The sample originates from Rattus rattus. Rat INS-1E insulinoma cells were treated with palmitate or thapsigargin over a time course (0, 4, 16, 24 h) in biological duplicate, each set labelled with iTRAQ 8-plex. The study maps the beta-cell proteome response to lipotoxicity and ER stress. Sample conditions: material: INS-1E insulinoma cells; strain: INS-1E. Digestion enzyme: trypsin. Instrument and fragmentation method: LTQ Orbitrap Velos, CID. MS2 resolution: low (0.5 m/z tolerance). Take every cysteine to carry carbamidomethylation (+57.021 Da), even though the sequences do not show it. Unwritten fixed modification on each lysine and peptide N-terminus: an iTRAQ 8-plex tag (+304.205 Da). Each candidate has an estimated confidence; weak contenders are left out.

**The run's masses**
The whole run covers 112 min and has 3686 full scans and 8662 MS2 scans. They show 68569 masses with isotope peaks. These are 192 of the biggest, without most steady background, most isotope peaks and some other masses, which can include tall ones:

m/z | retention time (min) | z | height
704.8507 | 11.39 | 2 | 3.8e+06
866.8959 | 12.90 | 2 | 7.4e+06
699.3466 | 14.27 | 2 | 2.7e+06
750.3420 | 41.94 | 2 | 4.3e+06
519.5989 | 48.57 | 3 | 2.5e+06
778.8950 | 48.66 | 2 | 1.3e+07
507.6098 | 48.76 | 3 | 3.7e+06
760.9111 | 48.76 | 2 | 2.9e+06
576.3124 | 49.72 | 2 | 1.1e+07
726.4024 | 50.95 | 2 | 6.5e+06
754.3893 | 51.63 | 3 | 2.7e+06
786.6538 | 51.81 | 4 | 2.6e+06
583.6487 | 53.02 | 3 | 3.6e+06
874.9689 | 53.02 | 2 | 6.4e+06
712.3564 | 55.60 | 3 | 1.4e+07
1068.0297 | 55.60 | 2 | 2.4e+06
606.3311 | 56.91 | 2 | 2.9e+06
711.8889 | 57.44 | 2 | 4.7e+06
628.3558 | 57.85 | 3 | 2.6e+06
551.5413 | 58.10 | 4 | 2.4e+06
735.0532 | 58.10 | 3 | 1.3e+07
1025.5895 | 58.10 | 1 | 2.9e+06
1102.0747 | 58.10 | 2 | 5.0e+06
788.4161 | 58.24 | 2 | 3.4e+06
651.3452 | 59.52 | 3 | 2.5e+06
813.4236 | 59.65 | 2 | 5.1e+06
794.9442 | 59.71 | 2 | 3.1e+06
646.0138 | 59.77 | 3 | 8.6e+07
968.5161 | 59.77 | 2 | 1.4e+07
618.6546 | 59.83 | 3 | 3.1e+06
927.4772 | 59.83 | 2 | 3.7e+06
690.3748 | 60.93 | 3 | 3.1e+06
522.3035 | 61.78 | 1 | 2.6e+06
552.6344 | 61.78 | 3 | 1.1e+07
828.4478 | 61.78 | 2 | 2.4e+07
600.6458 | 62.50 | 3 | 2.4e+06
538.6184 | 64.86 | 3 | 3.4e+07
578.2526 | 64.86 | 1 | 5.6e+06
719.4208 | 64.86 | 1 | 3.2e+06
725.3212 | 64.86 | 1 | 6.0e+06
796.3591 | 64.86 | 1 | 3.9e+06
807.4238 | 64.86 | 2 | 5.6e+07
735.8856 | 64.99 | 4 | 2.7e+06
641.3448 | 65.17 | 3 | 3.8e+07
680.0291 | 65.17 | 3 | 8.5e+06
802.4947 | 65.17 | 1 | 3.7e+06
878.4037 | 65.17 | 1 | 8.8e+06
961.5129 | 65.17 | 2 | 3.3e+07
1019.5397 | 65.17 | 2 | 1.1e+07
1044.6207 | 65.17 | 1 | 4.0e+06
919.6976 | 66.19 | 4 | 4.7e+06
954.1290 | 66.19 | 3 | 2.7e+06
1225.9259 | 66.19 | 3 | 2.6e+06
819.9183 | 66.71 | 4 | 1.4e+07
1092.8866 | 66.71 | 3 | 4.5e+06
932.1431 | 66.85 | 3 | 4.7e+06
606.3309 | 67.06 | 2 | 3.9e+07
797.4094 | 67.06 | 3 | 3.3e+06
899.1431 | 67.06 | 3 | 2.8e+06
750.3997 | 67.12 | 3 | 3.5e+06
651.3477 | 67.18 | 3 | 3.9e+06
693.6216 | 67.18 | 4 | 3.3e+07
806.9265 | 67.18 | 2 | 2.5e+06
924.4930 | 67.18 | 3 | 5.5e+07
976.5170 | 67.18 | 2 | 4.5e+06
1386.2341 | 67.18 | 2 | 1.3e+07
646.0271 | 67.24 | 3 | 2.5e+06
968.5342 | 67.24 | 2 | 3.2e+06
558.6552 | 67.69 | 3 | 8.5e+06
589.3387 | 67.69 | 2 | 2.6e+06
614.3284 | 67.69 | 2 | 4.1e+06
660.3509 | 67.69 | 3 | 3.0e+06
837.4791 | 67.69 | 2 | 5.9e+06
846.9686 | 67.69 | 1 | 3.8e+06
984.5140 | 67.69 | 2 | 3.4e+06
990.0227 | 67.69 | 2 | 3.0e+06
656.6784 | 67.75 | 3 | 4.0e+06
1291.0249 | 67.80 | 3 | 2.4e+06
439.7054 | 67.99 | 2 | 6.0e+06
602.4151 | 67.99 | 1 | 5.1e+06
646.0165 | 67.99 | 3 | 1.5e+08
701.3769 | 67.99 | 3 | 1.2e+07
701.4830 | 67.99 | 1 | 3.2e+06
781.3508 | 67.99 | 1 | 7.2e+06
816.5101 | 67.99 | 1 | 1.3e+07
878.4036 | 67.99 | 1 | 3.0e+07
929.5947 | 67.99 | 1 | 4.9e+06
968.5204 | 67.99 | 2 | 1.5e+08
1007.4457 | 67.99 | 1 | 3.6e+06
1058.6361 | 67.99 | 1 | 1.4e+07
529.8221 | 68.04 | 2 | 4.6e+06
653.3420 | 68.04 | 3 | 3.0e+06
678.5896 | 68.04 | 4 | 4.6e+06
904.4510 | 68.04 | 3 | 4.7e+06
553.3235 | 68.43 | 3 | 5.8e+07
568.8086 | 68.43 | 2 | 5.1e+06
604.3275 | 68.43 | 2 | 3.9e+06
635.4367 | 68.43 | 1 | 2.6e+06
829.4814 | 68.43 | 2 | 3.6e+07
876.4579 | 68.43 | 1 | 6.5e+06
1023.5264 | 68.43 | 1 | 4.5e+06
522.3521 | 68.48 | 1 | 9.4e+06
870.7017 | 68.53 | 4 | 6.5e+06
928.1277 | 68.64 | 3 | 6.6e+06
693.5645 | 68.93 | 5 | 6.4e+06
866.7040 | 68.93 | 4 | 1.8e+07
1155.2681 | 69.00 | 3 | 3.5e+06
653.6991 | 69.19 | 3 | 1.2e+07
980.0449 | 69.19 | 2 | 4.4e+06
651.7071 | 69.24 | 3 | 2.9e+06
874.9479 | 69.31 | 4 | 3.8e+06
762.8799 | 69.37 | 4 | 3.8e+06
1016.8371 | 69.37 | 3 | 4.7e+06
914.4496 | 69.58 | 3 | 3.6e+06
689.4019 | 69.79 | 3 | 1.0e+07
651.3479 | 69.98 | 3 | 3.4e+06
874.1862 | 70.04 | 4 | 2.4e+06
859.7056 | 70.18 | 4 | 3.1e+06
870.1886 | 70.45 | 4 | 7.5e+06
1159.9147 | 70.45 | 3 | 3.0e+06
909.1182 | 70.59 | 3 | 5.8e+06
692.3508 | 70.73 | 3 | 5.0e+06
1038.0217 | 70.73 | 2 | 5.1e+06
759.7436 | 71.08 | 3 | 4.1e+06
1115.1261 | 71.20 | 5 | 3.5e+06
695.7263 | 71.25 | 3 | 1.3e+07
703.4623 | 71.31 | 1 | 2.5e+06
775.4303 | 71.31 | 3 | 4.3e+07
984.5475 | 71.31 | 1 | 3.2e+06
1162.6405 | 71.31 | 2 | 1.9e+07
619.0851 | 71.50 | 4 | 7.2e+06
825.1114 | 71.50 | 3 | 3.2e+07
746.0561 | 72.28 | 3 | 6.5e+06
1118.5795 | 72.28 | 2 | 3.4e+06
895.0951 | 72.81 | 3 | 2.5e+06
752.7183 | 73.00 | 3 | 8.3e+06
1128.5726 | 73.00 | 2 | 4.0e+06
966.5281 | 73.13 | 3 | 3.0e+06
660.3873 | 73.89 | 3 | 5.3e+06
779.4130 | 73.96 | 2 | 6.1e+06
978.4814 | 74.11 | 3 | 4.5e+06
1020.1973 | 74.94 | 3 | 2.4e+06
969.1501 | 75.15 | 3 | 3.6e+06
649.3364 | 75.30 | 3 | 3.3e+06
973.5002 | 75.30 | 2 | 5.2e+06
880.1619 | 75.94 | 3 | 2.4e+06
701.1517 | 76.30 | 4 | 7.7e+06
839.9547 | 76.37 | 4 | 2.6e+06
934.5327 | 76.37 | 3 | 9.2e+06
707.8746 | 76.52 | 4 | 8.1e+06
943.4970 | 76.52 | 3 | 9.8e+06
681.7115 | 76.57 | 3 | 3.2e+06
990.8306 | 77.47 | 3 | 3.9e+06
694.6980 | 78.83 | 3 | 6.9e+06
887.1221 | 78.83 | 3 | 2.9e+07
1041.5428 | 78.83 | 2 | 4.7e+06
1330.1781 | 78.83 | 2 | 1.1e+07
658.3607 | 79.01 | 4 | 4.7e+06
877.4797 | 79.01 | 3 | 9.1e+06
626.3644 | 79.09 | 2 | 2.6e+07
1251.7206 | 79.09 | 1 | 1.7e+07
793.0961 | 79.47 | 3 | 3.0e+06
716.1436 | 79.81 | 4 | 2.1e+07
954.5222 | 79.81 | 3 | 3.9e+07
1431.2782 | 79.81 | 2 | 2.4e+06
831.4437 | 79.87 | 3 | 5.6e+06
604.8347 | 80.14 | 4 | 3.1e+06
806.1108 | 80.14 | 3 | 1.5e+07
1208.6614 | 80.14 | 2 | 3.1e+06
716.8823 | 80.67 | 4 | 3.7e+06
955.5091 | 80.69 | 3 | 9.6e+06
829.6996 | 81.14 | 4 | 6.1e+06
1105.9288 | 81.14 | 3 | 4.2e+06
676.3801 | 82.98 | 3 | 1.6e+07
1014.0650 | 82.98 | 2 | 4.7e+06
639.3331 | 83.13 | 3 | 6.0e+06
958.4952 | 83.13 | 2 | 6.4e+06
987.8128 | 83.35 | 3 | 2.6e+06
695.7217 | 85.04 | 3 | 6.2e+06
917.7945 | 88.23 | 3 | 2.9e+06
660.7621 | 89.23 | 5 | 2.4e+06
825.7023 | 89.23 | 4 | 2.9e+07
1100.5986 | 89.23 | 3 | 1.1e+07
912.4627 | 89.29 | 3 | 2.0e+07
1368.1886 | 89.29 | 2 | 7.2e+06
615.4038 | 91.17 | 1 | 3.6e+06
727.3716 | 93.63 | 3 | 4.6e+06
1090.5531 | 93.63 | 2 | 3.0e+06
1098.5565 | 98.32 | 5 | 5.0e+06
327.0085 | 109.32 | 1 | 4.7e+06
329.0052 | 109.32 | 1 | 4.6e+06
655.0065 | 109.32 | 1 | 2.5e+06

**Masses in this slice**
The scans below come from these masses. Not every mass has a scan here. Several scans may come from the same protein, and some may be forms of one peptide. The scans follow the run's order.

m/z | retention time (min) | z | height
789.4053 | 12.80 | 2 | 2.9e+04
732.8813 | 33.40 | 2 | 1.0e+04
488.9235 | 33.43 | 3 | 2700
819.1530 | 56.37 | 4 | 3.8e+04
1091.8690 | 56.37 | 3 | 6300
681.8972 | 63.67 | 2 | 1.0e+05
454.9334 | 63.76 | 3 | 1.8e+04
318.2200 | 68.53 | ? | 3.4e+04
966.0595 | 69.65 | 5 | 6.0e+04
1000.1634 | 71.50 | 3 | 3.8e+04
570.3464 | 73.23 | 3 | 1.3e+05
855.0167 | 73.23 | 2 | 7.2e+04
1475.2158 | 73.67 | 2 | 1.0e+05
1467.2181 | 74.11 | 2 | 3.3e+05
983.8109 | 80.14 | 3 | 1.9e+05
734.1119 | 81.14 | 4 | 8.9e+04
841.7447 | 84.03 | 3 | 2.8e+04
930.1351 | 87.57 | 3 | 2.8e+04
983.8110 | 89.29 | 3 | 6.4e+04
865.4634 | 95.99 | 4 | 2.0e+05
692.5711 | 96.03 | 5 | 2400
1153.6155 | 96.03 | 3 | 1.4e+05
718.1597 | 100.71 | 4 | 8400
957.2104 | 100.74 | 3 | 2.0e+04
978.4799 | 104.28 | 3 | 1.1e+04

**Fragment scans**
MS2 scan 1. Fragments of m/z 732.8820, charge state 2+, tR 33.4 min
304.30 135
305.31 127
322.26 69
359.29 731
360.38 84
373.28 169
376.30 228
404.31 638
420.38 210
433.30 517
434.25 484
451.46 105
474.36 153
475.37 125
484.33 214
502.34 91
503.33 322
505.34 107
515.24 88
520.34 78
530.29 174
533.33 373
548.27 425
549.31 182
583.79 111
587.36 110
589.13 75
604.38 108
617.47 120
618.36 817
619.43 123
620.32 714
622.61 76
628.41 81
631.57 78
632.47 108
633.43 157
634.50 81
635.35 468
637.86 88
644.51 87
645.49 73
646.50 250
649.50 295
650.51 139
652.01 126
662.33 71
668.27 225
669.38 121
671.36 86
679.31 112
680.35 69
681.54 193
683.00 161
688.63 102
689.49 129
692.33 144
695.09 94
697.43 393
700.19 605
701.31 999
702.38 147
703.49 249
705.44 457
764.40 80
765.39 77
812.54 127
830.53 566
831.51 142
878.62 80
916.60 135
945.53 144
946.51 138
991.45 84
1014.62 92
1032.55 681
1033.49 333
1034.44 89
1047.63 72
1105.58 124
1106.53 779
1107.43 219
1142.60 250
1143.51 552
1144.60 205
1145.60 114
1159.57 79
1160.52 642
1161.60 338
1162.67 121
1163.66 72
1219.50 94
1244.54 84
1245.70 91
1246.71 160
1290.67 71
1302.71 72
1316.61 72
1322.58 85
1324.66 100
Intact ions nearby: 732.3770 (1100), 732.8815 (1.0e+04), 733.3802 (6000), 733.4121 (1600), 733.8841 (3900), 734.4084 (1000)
Call: QSDENLDLAR (secure, 99%)
Protein: Lon protease homolog, mitochondrial (Lonp1, Q924S5, Rattus norvegicus)
Ion assignments: 359.29 (y3); 360.38 (y3 M+1); 433.30 (b1); 474.36 (y4); 502.34 (b2-H2O); 503.33 (b2-NH3); 520.34 (b2); 587.36 (y5); 618.36 (b3-NH3); 619.43 (b3-NH3 M+1); 635.35 (b3); 701.31 (y6); 702.38 (y6 M+1); 764.40 (b4); 830.53 (y7); 831.51 (y7 M+1); 878.62 (b5); 945.53 (y8); 991.45 (b6); 1032.55 (y9); 1033.49 (y9 M+1); 1106.53 (b7); 1107.43 (b7 M+1); 1290.67 (b9)

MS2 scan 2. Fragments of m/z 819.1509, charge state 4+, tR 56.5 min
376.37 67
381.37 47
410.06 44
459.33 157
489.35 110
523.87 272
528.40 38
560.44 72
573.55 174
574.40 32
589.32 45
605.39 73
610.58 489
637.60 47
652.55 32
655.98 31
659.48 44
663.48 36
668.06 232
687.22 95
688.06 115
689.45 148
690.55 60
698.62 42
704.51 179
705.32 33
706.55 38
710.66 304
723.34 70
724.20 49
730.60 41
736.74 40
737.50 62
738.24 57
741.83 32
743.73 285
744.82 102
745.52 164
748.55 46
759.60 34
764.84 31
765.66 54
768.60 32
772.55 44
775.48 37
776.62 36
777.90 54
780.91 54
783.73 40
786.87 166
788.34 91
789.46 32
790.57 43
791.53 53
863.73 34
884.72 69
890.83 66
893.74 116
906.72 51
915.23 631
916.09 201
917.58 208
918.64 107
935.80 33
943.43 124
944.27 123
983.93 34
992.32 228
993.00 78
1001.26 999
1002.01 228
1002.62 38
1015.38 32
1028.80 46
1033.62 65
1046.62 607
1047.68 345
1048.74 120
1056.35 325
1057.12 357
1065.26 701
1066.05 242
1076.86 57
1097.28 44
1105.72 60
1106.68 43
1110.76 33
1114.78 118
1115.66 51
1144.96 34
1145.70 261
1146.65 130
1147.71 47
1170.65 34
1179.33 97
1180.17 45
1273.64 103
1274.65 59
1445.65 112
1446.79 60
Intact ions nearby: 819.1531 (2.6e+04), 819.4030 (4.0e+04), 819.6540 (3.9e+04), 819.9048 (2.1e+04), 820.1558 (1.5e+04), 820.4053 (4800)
Call: ALAEEVEVQDGPNEDGNM[+15.9949]FM[+15.9949]RPGK (secure, 99%)
Protein: Cytochrome c-1 (Cyc1, D3ZFQ8, Rattus norvegicus)
Ion assignments: 376.37 (b1); 459.33 (b6++); 489.35 (b2); 523.87 (b7++); 560.44 (b3); 573.55 (b8++); 605.39 (y3); 610.58 (y13+++); 668.06 (y15+++); 689.45 (b4); 690.55 (b4 M+1); 710.66 (y16+++); 743.73 (y17+++); 893.74 (b14++); 915.23 (y13++); 917.58 (b6); 918.64 (b6 M+1); 943.43 (y14++); 1001.26 (y15++); 1046.62 (b7); 1047.68 (b7 M+1); 1065.26 (y16++); 1114.78 (y17++); 1145.70 (b8); 1146.65 (b8 M+1); 1179.33 (y18++); 1273.64 (b9); 1274.65 (b9 M+1); 1445.65 (b11); 1446.79 (b11 M+1)

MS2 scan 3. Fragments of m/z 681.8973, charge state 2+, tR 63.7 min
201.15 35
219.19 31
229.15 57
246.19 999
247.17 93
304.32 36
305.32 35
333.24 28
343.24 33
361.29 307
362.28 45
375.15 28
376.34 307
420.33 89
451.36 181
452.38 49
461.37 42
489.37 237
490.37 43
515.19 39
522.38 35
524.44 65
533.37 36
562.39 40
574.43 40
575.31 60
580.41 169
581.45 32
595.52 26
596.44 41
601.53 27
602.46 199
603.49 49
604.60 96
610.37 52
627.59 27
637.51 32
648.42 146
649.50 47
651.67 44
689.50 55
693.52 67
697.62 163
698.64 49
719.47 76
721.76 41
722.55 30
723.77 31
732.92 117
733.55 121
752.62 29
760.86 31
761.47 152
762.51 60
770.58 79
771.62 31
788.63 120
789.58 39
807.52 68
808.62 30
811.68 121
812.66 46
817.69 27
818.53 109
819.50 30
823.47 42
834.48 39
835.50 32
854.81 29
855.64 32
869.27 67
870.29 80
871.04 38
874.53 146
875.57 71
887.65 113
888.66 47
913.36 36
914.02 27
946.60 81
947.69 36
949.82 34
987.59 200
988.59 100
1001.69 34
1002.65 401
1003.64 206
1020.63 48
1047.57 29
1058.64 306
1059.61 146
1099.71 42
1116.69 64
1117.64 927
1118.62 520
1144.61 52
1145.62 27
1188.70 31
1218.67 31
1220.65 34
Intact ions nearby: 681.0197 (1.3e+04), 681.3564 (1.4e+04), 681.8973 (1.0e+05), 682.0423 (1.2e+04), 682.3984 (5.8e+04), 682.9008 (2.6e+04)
Call: ALLSVVDN[+0.9840]AR (secure, 99%)
Protein: 5'-3' exonuclease PLD3 (Pld3, Q5FVH2, Rattus norvegicus)
Ion assignments: 229.15 (y2-NH3); 246.19 (y2); 343.24 (y3-H2O); 361.29 (y3); 362.28 (y3 M+1); 376.34 (b1); 461.37 (a2); 489.37 (b2); 490.37 (b2 M+1); 574.43 (a3); 575.31 (y5); 602.46 (b3); 603.49 (b3 M+1); 689.50 (b4); 761.47 (y7); 762.51 (y7 M+1); 770.58 (b5-H2O); 771.62 (b5-H2O M+1); 788.63 (b5); 789.58 (b5 M+1); 874.53 (y8); 875.57 (y8 M+1); 887.65 (b6); 888.66 (b6 M+1); 987.59 (y9); 988.59 (y9 M+1); 1002.65 (b7); 1003.64 (b7 M+1); 1099.71 (b8-H2O); 1117.64 (b8); 1118.62 (b8 M+1); 1188.70 (b9)

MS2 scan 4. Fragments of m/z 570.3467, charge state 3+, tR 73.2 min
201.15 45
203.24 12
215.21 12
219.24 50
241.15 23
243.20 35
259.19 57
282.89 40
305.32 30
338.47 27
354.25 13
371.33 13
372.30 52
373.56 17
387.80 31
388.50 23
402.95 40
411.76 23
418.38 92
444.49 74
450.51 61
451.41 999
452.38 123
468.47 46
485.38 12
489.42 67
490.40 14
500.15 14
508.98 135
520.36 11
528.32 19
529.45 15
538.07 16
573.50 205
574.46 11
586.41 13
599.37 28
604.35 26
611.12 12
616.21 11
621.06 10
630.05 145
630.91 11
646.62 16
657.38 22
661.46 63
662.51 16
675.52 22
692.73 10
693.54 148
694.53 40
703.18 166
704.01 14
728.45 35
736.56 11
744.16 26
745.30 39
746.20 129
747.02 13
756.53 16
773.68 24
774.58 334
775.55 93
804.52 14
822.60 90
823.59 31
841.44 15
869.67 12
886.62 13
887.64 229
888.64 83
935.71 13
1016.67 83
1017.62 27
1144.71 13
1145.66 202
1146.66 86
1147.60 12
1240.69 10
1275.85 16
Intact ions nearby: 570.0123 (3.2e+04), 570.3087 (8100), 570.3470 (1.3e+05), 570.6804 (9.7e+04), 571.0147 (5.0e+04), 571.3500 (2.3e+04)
Call: LAN[+0.9840]GLLEELK (secure, 98%)
Protein: Stalled ribosome sensor GCN1 (Gcn1, F1LRI5, Rattus norvegicus)
Ion assignments: 282.89 (y2++); 387.80 (b5++); 411.76 (y4++); 418.38 (b1); 444.49 (b6++); 451.41 (y1); 452.38 (y1 M+1); 468.47 (y5++); 489.42 (b2); 490.40 (b2 M+1); 508.98 (b7++); 573.50 (b8++); 604.35 (b3); 630.05 (b9++); 661.46 (b4); 662.51 (b4 M+1); 675.52 (y3-H2O); 693.54 (y3); 694.53 (y3 M+1); 774.58 (b5); 775.55 (b5 M+1); 822.60 (y4); 823.59 (y4 M+1); 887.64 (b6); 888.64 (b6 M+1); 1016.67 (b7); 1017.62 (b7 M+1); 1145.66 (b8); 1146.66 (b8 M+1)

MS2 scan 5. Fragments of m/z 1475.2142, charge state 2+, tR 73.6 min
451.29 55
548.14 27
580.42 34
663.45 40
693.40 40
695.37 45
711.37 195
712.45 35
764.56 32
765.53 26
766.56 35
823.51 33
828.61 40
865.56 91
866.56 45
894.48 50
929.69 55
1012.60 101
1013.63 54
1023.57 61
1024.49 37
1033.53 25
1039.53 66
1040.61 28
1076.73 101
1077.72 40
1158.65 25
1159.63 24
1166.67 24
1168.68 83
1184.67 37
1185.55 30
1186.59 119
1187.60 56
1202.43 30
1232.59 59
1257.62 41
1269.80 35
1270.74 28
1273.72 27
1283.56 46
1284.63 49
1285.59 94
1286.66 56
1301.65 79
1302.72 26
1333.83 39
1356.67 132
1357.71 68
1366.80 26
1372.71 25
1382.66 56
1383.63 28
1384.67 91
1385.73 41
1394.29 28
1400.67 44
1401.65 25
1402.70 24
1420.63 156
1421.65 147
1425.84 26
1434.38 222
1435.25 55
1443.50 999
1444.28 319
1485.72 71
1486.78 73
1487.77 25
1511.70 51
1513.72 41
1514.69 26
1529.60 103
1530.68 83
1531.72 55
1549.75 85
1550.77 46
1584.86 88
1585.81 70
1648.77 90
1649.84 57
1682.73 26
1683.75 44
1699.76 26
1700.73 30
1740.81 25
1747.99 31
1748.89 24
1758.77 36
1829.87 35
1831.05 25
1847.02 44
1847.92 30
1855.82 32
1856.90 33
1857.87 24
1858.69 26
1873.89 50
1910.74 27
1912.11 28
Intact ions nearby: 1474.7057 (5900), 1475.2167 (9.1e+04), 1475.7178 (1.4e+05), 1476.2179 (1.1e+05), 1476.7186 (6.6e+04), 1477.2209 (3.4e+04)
Call: WGDAGAEYVM[+15.9949]ESTGVFTTM[+15.9949]EK (favoured, 80%); else WGDAGAEYM[+15.9949]VESTGVFTTM[+15.9949]EK (outside chance, 5%)
Two adjacent residues could be the other way round.
Protein: a variant or close relative of Glyceraldehyde-3-phosphate dehydrogenase (Gapdh, P04797, Rattus norvegicus), if the peptide is right
Ion assignments (top candidate): 451.29 (y1); 548.14 (b2); 580.42 (y2); 663.45 (b3); 1076.73 (y6); 1077.72 (y6 M+1); 1158.65 (y7-NH3); 1232.59 (y8); 1333.83 (y9); 1382.66 (b10-H2O); 1383.63 (b10-H2O M+1); 1400.67 (b10); 1401.65 (b10 M+1); 1420.63 (y10); 1421.65 (y10 M+1); 1511.70 (b11-H2O); 1529.60 (b11); 1530.68 (b11 M+1); 1549.75 (y11); 1550.77 (y11 M+1); 1699.76 (b13-H2O); 1855.82 (b15-H2O); 1856.90 (b15-H2O M+1); 1873.89 (b15)

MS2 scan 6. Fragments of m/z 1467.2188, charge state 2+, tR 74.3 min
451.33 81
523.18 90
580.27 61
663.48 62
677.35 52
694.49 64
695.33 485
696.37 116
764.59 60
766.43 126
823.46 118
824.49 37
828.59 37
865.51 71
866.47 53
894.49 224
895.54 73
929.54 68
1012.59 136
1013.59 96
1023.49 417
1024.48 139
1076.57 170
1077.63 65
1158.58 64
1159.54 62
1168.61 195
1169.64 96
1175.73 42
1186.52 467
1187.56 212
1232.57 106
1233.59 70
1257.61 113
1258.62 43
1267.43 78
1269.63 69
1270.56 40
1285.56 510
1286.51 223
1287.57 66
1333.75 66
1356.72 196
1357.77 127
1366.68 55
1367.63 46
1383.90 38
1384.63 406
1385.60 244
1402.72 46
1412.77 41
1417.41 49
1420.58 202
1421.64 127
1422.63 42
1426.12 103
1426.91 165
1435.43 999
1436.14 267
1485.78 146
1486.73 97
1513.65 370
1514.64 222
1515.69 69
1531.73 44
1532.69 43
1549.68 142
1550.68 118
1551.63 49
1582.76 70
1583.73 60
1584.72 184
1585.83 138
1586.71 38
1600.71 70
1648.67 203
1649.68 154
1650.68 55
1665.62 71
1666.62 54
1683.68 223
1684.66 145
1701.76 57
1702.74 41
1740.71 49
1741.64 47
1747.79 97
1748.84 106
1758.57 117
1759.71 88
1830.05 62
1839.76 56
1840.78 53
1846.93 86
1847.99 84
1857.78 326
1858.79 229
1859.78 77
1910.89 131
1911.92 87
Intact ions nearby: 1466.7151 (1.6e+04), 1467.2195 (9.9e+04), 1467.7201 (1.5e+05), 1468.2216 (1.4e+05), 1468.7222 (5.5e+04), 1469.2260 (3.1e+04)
Call: WGDAGAEYVMESTGVFTTM[+15.9949]EK (favoured, 80%); else WGDAGAEYMVESTGVFTTM[+15.9949]EK (outside chance, 10%)
Two adjacent residues could be the other way round.
Protein: a variant or close relative of Glyceraldehyde-3-phosphate dehydrogenase (Gapdh, P04797, Rattus norvegicus), if the peptide is right
Ion assignments (top candidate): 451.33 (y1); 580.27 (y2); 766.43 (y11-H2O++); 929.54 (y5); 1076.57 (y6); 1077.63 (y6 M+1); 1158.58 (y7-NH3); 1175.73 (y7); 1232.57 (y8); 1233.59 (y8 M+1); 1333.75 (y9); 1366.68 (b10-H2O); 1384.63 (b10); 1385.60 (b10 M+1); 1402.72 (y10-H2O); 1420.58 (y10); 1421.64 (y10 M+1); 1513.65 (b11); 1514.64 (b11 M+1); 1531.73 (y11-H2O); 1549.68 (y11); 1550.68 (y11 M+1); 1582.76 (b12-H2O); 1583.73 (b12-H2O M+1); 1600.71 (b12); 1683.68 (b13-H2O); 1684.66 (b13-H2O M+1); 1701.76 (b13); 1702.74 (b13 M+1); 1740.71 (b14-H2O); 1741.64 (b14-H2O M+1); 1839.76 (b15-H2O); 1840.78 (b15-H2O M+1); 1857.78 (b15); 1858.79 (b15 M+1)

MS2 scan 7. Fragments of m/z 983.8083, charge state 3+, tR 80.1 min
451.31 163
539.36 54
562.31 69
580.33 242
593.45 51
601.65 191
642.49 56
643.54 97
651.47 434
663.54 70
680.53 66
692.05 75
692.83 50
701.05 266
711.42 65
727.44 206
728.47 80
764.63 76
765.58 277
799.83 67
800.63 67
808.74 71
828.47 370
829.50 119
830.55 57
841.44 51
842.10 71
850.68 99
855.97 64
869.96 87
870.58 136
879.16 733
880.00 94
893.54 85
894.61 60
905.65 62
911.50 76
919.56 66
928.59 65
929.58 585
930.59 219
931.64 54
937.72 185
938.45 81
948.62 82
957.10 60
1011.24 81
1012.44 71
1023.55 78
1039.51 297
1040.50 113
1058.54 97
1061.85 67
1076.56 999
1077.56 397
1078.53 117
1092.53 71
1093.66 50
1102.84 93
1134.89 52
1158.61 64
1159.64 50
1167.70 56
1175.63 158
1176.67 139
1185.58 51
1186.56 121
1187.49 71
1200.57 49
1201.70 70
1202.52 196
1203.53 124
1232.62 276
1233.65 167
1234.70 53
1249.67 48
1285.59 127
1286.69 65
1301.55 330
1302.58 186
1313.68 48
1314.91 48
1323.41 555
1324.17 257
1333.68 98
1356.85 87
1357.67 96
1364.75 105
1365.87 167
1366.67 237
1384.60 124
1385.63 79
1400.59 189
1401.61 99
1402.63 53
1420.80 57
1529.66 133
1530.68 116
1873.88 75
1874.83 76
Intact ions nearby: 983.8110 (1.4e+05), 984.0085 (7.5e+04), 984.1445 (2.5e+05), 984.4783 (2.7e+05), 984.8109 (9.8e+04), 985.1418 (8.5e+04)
Call: WGDAGAEYVM[+15.9949]ESTGVFTTM[+15.9949]EK (probable, 95%)
Protein: a variant or close relative of Glyceraldehyde-3-phosphate dehydrogenase (Gapdh, P04797, Rattus norvegicus)
Ion assignments: 451.31 (y1); 562.31 (y2-H2O); 580.33 (y2); 701.05 (b10++); 727.44 (y3); 728.47 (y3 M+1); 765.58 (b11++); 799.83 (b12-H2O++); 828.47 (y4); 829.50 (y4 M+1); 879.16 (b14-H2O++); 911.50 (y5-H2O); 928.59 (b15-H2O++); 929.58 (y5); 930.59 (y5 M+1); 937.72 (b15++); 1011.24 (b16++); 1058.54 (y6-H2O); 1076.56 (y6); 1077.56 (y6 M+1); 1158.61 (y7-NH3); 1159.64 (y7-NH3 M+1); 1175.63 (y7); 1176.67 (y7 M+1); 1185.58 (b19++); 1201.70 (y19++); 1232.62 (y8); 1233.65 (y8 M+1); 1333.68 (y9); 1400.59 (b10); 1401.61 (b10 M+1); 1420.80 (y10); 1529.66 (b11); 1530.68 (b11 M+1); 1873.88 (b15); 1874.83 (b15 M+1)

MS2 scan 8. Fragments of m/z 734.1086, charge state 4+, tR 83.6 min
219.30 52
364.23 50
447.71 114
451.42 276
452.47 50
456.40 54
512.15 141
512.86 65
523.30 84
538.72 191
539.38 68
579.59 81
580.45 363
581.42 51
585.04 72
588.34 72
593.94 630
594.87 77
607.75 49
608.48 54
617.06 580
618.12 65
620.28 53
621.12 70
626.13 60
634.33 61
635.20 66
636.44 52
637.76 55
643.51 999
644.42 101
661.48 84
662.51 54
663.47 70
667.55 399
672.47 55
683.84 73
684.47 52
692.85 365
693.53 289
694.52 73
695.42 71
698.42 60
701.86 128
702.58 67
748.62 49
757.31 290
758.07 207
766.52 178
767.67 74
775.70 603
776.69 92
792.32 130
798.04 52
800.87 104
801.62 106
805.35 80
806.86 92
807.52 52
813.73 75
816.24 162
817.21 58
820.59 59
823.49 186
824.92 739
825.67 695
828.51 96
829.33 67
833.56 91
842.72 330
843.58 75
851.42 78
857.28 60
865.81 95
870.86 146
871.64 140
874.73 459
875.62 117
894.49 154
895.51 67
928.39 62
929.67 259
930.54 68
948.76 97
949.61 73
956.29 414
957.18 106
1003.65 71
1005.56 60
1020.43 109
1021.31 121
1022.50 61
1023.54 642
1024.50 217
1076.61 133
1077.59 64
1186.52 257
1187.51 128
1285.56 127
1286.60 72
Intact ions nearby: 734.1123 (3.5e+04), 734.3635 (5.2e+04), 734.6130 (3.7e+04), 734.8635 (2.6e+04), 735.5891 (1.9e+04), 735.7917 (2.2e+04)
Against scan 7, this peptide measures about 16.00 Da lighter. The peaks in common include that scan's y1, y2, y4 and y6. Shifted by that mass, divided by the ion's charge: scan 7's b10++ to 692.85, b11++ to 757.31.
Call: WGDAGAEYVMESTGVFTTM[+15.9949]EK (secure, 98%)
Protein: a variant or close relative of Glyceraldehyde-3-phosphate dehydrogenase (Gapdh, P04797, Rattus norvegicus)
Ion assignments: 451.42 (y1); 452.47 (y1 M+1); 580.45 (y2); 581.42 (y2 M+1); 617.06 (y8++); 663.47 (b3); 667.55 (y9++); 692.85 (b10++); 757.31 (b11++); 766.52 (y11-H2O++); 775.70 (y11++); 800.87 (b12++); 828.51 (y4); 842.72 (b13-H2O++); 851.42 (b13++); 929.67 (y5 or b15++); 1076.61 (y6); 1077.59 (y6 M+1)

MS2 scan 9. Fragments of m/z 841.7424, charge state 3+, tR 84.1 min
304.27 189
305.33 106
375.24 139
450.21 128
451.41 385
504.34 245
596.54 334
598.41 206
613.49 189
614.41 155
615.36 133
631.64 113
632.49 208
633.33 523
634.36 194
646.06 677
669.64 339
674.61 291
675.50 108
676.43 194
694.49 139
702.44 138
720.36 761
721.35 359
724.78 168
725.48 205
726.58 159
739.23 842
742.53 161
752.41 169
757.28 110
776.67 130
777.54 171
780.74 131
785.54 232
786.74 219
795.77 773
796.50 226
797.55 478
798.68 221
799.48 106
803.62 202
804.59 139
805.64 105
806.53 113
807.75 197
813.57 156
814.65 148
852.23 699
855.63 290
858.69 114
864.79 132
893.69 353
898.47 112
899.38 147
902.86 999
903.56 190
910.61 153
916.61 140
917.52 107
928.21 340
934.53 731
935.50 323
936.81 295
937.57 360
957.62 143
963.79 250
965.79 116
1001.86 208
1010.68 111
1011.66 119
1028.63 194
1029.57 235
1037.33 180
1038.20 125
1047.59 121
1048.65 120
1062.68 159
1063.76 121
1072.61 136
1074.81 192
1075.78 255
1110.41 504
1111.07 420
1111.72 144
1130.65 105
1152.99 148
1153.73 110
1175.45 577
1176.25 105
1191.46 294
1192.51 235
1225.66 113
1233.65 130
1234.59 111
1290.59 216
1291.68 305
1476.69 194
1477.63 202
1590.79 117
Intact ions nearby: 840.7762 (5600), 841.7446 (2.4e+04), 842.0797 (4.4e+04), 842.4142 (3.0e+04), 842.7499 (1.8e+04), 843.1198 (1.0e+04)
Call: NSFVM[+15.9949]EYVGEIITSEEAER (secure, 99%)
Protein: Histone-lysine N-methyltransferase (Suv39h1, B1H256, Rattus norvegicus)
Ion assignments: 304.27 (y2); 375.24 (y3); 504.34 (y4); 596.54 (b7++); 633.33 (y5); 634.36 (y5 M+1); 646.06 (b8++); 674.61 (b9++); 720.36 (y6); 721.35 (y6 M+1); 739.23 (b10++); 752.41 (b4); 795.77 (b11++); 852.23 (b12++); 893.69 (b13-H2O++); 899.38 (b5); 902.86 (b13++); 934.53 (y8); 935.50 (y8 M+1); 1010.68 (b15++ or b6-H2O); 1028.63 (b6); 1047.59 (y9); 1110.41 (b17++); 1175.45 (b18++); 1191.46 (b7); 1192.51 (b7 M+1); 1233.65 (y11); 1234.59 (y11 M+1); 1290.59 (b8); 1476.69 (b10)

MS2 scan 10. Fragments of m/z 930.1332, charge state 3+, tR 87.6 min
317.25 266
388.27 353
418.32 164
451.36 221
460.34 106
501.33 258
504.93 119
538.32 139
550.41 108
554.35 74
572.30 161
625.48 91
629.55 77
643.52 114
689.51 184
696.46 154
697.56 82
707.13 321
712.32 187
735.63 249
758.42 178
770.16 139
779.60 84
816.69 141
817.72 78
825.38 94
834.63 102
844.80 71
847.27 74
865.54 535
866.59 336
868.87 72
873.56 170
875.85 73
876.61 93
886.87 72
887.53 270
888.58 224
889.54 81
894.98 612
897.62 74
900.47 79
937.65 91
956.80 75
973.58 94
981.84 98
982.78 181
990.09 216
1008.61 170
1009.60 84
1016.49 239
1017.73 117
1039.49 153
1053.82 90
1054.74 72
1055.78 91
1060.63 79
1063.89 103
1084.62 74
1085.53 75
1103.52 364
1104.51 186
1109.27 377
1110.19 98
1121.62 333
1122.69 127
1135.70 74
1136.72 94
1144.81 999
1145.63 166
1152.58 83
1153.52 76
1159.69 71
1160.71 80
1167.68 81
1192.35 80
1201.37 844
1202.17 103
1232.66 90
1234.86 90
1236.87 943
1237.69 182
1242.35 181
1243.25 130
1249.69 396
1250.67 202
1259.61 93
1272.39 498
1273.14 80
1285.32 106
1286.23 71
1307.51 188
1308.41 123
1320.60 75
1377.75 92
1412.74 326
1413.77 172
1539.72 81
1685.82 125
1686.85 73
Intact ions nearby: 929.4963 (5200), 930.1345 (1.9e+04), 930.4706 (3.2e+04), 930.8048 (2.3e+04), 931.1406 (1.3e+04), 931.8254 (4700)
Call: LSAITM[+15.9949]ALQYGSESEEDAALAAAR (secure, 99%)
Protein: Polybromo 1 (Pbrm1, A0A8I5ZMW9, Rattus norvegicus)
Ion assignments: 317.25 (y3); 388.27 (y4); 418.32 (b1); 501.33 (y5); 554.35 (y6-H2O); 572.30 (y6); 643.52 (y7); 689.51 (b4); 707.13 (b10++); 758.42 (y8); 770.16 (b12-H2O++ or y15++); 825.38 (y16-H2O++); 834.63 (y16++ or b13-H2O++); 886.87 (b14++); 887.53 (y9); 937.65 (b6); 1008.61 (b7); 1009.60 (b7 M+1); 1016.49 (y10); 1085.53 (y11-H2O); 1103.52 (y11); 1104.51 (y11 M+1); 1109.27 (b18++); 1121.62 (b8); 1122.69 (b8 M+1); 1135.70 (b19-H2O++); 1144.81 (b19++); 1201.37 (b20++); 1232.66 (y12 or b9-NH3); 1236.87 (b21++); 1249.69 (b9); 1250.67 (b9 M+1); 1272.39 (b22++); 1307.51 (b23++); 1412.74 (b10); 1413.77 (b10 M+1); 1539.72 (y15); 1685.82 (b13); 1686.85 (b13 M+1)

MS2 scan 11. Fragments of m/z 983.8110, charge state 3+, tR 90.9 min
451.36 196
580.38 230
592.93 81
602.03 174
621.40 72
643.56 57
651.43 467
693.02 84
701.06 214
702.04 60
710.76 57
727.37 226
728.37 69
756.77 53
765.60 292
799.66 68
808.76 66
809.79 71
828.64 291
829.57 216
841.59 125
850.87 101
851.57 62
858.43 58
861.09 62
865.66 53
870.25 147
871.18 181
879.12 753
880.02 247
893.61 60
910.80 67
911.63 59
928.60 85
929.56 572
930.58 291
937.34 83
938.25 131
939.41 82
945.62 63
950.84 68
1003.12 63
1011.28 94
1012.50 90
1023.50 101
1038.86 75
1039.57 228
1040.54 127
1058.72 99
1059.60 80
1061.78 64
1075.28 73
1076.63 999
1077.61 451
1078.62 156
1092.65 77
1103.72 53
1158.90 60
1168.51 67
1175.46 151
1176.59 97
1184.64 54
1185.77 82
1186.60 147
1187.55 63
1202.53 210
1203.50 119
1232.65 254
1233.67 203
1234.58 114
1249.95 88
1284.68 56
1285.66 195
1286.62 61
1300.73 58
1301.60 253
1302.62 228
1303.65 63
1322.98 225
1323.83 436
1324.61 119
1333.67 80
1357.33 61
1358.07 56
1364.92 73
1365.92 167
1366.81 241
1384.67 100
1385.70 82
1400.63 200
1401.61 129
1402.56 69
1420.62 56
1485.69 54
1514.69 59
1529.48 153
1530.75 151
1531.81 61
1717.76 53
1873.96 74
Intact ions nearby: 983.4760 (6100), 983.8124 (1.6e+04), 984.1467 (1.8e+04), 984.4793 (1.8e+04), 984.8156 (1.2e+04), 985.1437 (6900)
Same precursor as scan 7, but 11 min later. Recurring here: scan 7's y1, y2, y3, y5, y6, y8, y9 and y10.
Call: WGDAGAEYVM[+15.9949]ESTGVFTTM[+15.9949]EK (probable, 95%)
Protein: a variant or close relative of Glyceraldehyde-3-phosphate dehydrogenase (Gapdh, P04797, Rattus norvegicus)
Ion assignments: 451.36 (y1); 580.38 (y2); 701.06 (b10++); 727.37 (y3); 728.37 (y3 M+1); 765.60 (b11++); 879.12 (b14-H2O++); 928.60 (b15-H2O++); 929.56 (y5); 930.58 (y5 M+1); 937.34 (b15++); 1011.28 (b16++); 1076.63 (y6); 1077.61 (y6 M+1); 1185.77 (b19++); 1232.65 (y8); 1233.67 (y8 M+1); 1249.95 (b20++); 1333.67 (y9); 1400.63 (b10); 1401.61 (b10 M+1); 1420.62 (y10); 1717.76 (b13); 1873.96 (b15)

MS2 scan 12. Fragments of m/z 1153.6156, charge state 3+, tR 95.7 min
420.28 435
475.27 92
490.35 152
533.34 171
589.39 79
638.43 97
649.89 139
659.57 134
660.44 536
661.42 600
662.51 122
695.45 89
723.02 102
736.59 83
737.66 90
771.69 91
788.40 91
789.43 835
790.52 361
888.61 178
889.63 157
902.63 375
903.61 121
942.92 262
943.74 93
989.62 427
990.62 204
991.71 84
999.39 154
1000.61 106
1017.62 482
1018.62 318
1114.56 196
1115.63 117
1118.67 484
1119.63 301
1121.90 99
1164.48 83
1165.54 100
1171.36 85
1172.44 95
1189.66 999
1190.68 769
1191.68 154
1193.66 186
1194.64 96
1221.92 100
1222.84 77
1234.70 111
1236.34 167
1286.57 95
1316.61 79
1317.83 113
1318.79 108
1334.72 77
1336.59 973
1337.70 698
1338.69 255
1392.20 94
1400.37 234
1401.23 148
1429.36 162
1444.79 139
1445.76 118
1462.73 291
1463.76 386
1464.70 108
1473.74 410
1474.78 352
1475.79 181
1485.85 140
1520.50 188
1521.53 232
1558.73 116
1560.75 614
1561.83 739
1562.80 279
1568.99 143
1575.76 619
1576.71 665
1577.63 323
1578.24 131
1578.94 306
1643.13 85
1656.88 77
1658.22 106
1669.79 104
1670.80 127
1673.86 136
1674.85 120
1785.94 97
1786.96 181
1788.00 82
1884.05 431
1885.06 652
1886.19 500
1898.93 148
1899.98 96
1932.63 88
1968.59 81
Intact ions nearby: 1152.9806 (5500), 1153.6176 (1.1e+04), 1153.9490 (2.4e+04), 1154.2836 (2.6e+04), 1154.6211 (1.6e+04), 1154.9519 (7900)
Call: DLQQLDDTTQLPLLSHFAETVEGLTTIR (secure, 99%)
Protein: ATP-binding cassette sub-family C member 8 (Abcc8, Q09429, Rattus norvegicus)
Ion assignments: 420.28 (b1); 490.35 (y4); 533.34 (b2); 660.44 (y6); 661.42 (b3); 662.51 (b3 M+1); 737.66 (y13++); 789.43 (y7 or b4); 888.61 (y8); 902.63 (b5); 903.61 (b5 M+1); 989.62 (y9); 990.62 (y9 M+1); 999.39 (y18++); 1017.62 (b6); 1018.62 (b6 M+1); 1114.56 (b7-H2O); 1118.67 (y10); 1119.63 (y10 M+1); 1164.48 (y21++); 1171.36 (b18++); 1189.66 (y11); 1190.68 (y11 M+1); 1221.92 (y22++); 1316.61 (b9-H2O); 1334.72 (b9); 1336.59 (y12); 1337.70 (y12 M+1); 1400.37 (b22++); 1444.79 (b10-H2O); 1462.73 (b10); 1463.76 (y26++); 1473.74 (y13); 1474.78 (y13 M+1); 1520.50 (y27++); 1560.75 (y14); 1561.83 (y14 M+1); 1575.76 (b11); 1576.71 (b11 M+1); 1643.13 (b27++); 1656.88 (y15-NH3); 1673.86 (y15); 1674.85 (y15 M+1); 1785.94 (b13); 1786.96 (y16); 1788.00 (y16 M+1); 1884.05 (y17); 1898.93 (b14); 1899.98 (b14 M+1)

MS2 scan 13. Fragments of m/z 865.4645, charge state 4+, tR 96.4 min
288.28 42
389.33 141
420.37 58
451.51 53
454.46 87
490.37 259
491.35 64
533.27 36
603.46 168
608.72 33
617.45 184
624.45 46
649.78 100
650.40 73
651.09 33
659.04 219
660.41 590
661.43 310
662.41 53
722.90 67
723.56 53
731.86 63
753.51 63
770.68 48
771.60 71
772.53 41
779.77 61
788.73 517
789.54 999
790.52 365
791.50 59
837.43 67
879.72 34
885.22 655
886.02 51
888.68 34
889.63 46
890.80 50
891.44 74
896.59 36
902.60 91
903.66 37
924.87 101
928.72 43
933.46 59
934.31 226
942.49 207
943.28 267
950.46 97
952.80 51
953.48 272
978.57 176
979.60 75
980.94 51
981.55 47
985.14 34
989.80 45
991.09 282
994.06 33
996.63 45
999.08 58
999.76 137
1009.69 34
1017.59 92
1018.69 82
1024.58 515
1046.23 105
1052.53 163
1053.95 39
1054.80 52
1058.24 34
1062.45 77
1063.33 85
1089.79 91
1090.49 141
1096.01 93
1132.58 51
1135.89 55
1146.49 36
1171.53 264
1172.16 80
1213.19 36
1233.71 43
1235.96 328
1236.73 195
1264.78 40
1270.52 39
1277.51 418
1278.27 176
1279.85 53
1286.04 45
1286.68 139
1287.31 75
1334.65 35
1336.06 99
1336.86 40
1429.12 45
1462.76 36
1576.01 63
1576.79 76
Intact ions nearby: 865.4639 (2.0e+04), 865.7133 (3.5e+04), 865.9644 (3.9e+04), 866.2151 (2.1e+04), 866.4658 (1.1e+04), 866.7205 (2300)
The same neutral mass as scan 12, in a different charge state. Recurring here: that scan's b9, b10, b11, b18++, y4, y6, y8 and y18++.
Call: DLQQLDDTTQLPLLSHFAETVEGLTTIR (secure, 99%)
Protein: ATP-binding cassette sub-family C member 8 (Abcc8, Q09429, Rattus norvegicus)
Ion assignments: 288.28 (y2); 389.33 (y3); 420.37 (b1); 490.37 (y4); 491.35 (y4 M+1); 603.46 (y5); 617.45 (b8++); 660.41 (y6); 788.73 (b11++); 789.54 (y7 or b4); 885.22 (y16-H2O++ or y24-H2O+++); 888.68 (y8); 902.60 (b5); 903.66 (b5 M+1); 942.49 (y17++); 950.46 (b14++); 999.08 (y18++); 1017.59 (b6); 1063.33 (y19++); 1132.58 (b7); 1135.89 (b17++); 1171.53 (b18++); 1233.71 (b8); 1235.96 (b19++); 1277.51 (b20-H2O++); 1334.65 (b9); 1336.06 (y24++ or b21++); 1462.76 (b10); 1576.01 (b11)

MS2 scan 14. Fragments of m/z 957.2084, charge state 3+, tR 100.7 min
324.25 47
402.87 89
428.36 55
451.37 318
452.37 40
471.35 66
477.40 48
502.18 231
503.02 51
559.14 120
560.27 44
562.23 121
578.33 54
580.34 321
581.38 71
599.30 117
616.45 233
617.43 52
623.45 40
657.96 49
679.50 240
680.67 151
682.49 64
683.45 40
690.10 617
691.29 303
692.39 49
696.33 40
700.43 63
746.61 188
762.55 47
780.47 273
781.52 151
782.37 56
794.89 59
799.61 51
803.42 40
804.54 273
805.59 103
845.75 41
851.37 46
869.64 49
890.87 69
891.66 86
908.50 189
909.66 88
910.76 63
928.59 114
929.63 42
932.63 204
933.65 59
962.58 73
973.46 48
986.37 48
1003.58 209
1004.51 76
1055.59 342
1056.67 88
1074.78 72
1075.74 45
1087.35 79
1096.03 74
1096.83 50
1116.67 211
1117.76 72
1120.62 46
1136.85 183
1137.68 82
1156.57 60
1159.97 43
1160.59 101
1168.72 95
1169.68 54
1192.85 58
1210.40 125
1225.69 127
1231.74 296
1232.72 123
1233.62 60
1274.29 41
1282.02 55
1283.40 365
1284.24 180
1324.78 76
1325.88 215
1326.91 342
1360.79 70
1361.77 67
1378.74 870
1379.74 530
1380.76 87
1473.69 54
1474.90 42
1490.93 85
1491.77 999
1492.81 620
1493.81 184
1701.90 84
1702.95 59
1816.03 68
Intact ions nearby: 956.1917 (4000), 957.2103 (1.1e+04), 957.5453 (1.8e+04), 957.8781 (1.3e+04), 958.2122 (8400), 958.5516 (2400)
Call: GDTLLQALDFLPLLM[+15.9949]QTVEK (secure, 99%)
Protein: Stalled ribosome sensor GCN1 (Gcn1, F1LRI5, Rattus norvegicus)
Ion assignments: 402.87 (b5++); 451.37 (y1); 452.37 (y1 M+1); 477.40 (b2); 562.23 (y2-H2O); 578.33 (b3); 580.34 (y2); 581.38 (y2 M+1); 616.45 (b9++); 679.50 (y3); 690.10 (b10++); 746.61 (y10++ or b11++); 762.55 (y4-H2O); 780.47 (y4); 781.52 (y4 M+1); 804.54 (b5); 805.59 (b5 M+1); 908.50 (y5); 909.66 (y5 M+1); 932.63 (b6); 933.65 (b6 M+1); 1003.58 (b7); 1004.51 (b7 M+1); 1055.59 (y6); 1056.67 (y6 M+1); 1116.67 (b8); 1117.76 (b8 M+1); 1136.85 (b18-H2O++); 1168.72 (y7); 1169.68 (y7 M+1); 1210.40 (b19++); 1231.74 (b9); 1232.72 (b9 M+1); 1378.74 (y9 or b10); 1491.77 (b11 or y10); 1701.90 (b13); 1702.95 (b13 M+1)

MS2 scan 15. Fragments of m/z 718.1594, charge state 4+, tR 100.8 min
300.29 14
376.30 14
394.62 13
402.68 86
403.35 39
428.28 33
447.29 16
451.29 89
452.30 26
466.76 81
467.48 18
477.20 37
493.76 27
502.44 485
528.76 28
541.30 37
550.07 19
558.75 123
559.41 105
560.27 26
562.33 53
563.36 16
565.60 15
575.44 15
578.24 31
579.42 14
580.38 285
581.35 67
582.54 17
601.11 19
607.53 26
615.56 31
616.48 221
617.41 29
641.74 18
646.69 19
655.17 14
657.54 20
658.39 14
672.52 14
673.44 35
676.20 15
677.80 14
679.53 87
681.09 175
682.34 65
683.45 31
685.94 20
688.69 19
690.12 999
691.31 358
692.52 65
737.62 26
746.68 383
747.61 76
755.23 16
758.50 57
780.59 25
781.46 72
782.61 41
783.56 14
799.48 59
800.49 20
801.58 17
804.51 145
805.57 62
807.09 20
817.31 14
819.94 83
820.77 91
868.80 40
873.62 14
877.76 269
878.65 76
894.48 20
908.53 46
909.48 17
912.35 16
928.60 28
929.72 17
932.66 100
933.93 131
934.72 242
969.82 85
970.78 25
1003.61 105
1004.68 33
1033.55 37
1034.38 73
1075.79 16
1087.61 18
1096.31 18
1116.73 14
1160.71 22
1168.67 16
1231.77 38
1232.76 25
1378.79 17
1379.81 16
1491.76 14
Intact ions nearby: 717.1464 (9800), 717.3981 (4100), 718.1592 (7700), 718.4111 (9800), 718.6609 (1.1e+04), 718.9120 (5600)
The same neutral mass as scan 14, at another charge and at about the same time. Recurring here: that scan's b9, b9++, b10++, y1, y2, y3, y4 and y5.
Call: GDTLLQALDFLPLLM[+15.9949]QTVEK (secure, 99%)
Protein: Stalled ribosome sensor GCN1 (Gcn1, F1LRI5, Rattus norvegicus)
Ion assignments: 402.68 (b5++); 451.29 (y1); 452.30 (y1 M+1); 466.76 (b6++); 477.20 (b2); 502.44 (b7++); 562.33 (y2-H2O); 563.36 (y2-H2O M+1); 578.24 (b3); 579.42 (b3 M+1); 580.38 (y2); 581.35 (y2 M+1); 616.48 (b9++); 673.44 (b4-H2O); 679.53 (y3); 681.09 (b10-H2O++); 690.12 (b10++); 746.68 (y10++ or b11++); 780.59 (y4); 804.51 (b5); 805.57 (b5 M+1); 819.94 (y11++); 877.76 (y12++); 908.53 (y5); 909.48 (y5 M+1); 932.66 (b6); 933.93 (y13++); 969.82 (y14++); 1003.61 (b7); 1004.68 (b7 M+1); 1033.55 (y15++); 1231.77 (b9); 1232.76 (b9 M+1)

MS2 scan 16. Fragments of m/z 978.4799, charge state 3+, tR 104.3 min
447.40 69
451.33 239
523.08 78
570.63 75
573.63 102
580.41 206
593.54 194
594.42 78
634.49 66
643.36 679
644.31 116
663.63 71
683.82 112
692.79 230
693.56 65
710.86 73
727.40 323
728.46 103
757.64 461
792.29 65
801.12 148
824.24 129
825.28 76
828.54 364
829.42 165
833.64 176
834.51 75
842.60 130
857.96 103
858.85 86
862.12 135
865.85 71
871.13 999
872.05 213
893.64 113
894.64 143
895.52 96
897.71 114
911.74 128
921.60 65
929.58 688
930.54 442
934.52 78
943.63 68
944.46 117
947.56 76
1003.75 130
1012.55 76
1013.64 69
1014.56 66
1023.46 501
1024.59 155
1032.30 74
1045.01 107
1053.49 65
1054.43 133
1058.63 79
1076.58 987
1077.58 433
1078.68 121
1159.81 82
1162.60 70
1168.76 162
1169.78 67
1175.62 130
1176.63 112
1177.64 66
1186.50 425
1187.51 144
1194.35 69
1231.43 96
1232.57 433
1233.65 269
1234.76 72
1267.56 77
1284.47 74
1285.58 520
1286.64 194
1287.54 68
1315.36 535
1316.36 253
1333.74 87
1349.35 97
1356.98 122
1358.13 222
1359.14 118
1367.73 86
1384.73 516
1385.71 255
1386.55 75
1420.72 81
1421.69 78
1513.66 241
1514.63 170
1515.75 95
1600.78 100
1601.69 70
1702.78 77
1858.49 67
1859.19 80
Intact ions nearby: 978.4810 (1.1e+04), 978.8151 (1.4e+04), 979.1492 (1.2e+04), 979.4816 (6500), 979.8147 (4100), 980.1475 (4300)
Same neutral mass as scan 8, in a different charge state, but 21 min later. The peaks in common include that scan's b10++, b11++, b12++, y1, y2, y4 and y6.
Call: WGDAGAEYVMESTGVFTTM[+15.9949]EK (probable, 95%)
Protein: a variant or close relative of Glyceraldehyde-3-phosphate dehydrogenase (Gapdh, P04797, Rattus norvegicus)
Ion assignments: 451.33 (y1); 580.41 (y2); 683.82 (b10-H2O++); 692.79 (b10++); 710.86 (y10++); 727.40 (y3); 728.46 (y3 M+1); 757.64 (b11++); 801.12 (b12++); 828.54 (y4); 829.42 (y4 M+1); 842.60 (b13-H2O++); 871.13 (b14-H2O++); 929.58 (y5 or b15++); 1053.49 (b17++); 1058.63 (y6-H2O); 1076.58 (y6); 1077.58 (y6 M+1); 1168.76 (b19-H2O++); 1175.62 (y7); 1176.63 (y7 M+1); 1232.57 (y8); 1233.65 (y8 M+1); 1333.74 (y9); 1384.73 (b10); 1385.71 (b10 M+1); 1420.72 (y10); 1421.69 (y10 M+1); 1513.66 (b11); 1514.63 (b11 M+1); 1600.78 (b12); 1601.69 (b12 M+1)

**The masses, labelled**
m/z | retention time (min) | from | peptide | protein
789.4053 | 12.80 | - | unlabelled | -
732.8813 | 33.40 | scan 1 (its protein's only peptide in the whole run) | QSDENLDLAR | Lonp1 (rests on one peptide)
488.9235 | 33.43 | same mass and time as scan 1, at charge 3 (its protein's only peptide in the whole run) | QSDENLDLAR | Lonp1 (rests on one peptide)
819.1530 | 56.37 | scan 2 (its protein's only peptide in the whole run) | ALAEEVEVQDGPNEDGNM[+15.9949]FM[+15.9949]RPGK | Cyc1 (rests on one peptide)
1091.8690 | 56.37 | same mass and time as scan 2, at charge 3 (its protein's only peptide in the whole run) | ALAEEVEVQDGPNEDGNM[+15.9949]FM[+15.9949]RPGK | Cyc1 (rests on one peptide)
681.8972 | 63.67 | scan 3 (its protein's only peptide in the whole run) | ALLSVVDN[+0.9840]AR | Pld3 (rests on one peptide)
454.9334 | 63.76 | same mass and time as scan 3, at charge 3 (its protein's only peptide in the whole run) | ALLSVVDN[+0.9840]AR | Pld3 (rests on one peptide)
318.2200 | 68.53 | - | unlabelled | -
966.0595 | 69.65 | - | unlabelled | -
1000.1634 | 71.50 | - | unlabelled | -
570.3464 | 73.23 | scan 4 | LAN[+0.9840]GLLEELK | Gcn1
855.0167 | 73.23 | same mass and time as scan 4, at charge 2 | LAN[+0.9840]GLLEELK | Gcn1
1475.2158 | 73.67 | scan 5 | WGDAGAEYVM[+15.9949]ESTGVFTTM[+15.9949]EK (uncertain) | a variant or close relative of Gapdh, if the peptide is right
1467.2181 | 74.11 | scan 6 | WGDAGAEYVMESTGVFTTM[+15.9949]EK (uncertain) | a variant or close relative of Gapdh, if the peptide is right
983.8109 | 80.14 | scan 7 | WGDAGAEYVM[+15.9949]ESTGVFTTM[+15.9949]EK | a variant or close relative of Gapdh
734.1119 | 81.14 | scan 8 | WGDAGAEYVMESTGVFTTM[+15.9949]EK | a variant or close relative of Gapdh
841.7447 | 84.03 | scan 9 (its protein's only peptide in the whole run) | NSFVM[+15.9949]EYVGEIITSEEAER | Suv39h1 (rests on one peptide)
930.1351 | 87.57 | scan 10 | LSAITM[+15.9949]ALQYGSESEEDAALAAAR | Pbrm1
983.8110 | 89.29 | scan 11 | WGDAGAEYVM[+15.9949]ESTGVFTTM[+15.9949]EK | a variant or close relative of Gapdh
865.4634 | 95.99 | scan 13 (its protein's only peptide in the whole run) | DLQQLDDTTQLPLLSHFAETVEGLTTIR | Abcc8 (rests on one peptide)
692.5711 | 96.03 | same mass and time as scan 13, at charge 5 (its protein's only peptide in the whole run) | DLQQLDDTTQLPLLSHFAETVEGLTTIR | Abcc8 (rests on one peptide)
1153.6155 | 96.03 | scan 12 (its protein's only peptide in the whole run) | DLQQLDDTTQLPLLSHFAETVEGLTTIR | Abcc8 (rests on one peptide)
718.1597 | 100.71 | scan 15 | GDTLLQALDFLPLLM[+15.9949]QTVEK | Gcn1
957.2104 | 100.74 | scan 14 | GDTLLQALDFLPLLM[+15.9949]QTVEK | Gcn1
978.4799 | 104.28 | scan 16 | WGDAGAEYVMESTGVFTTM[+15.9949]EK | a variant or close relative of Gapdh

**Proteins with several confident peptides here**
- Scans 4, 14 and 15: 2 peptides of Stalled ribosome sensor GCN1 (Gcn1, F1LRI5, Rattus norvegicus). These scans cover residues 456-475 and 600-609 of its 2671 residues.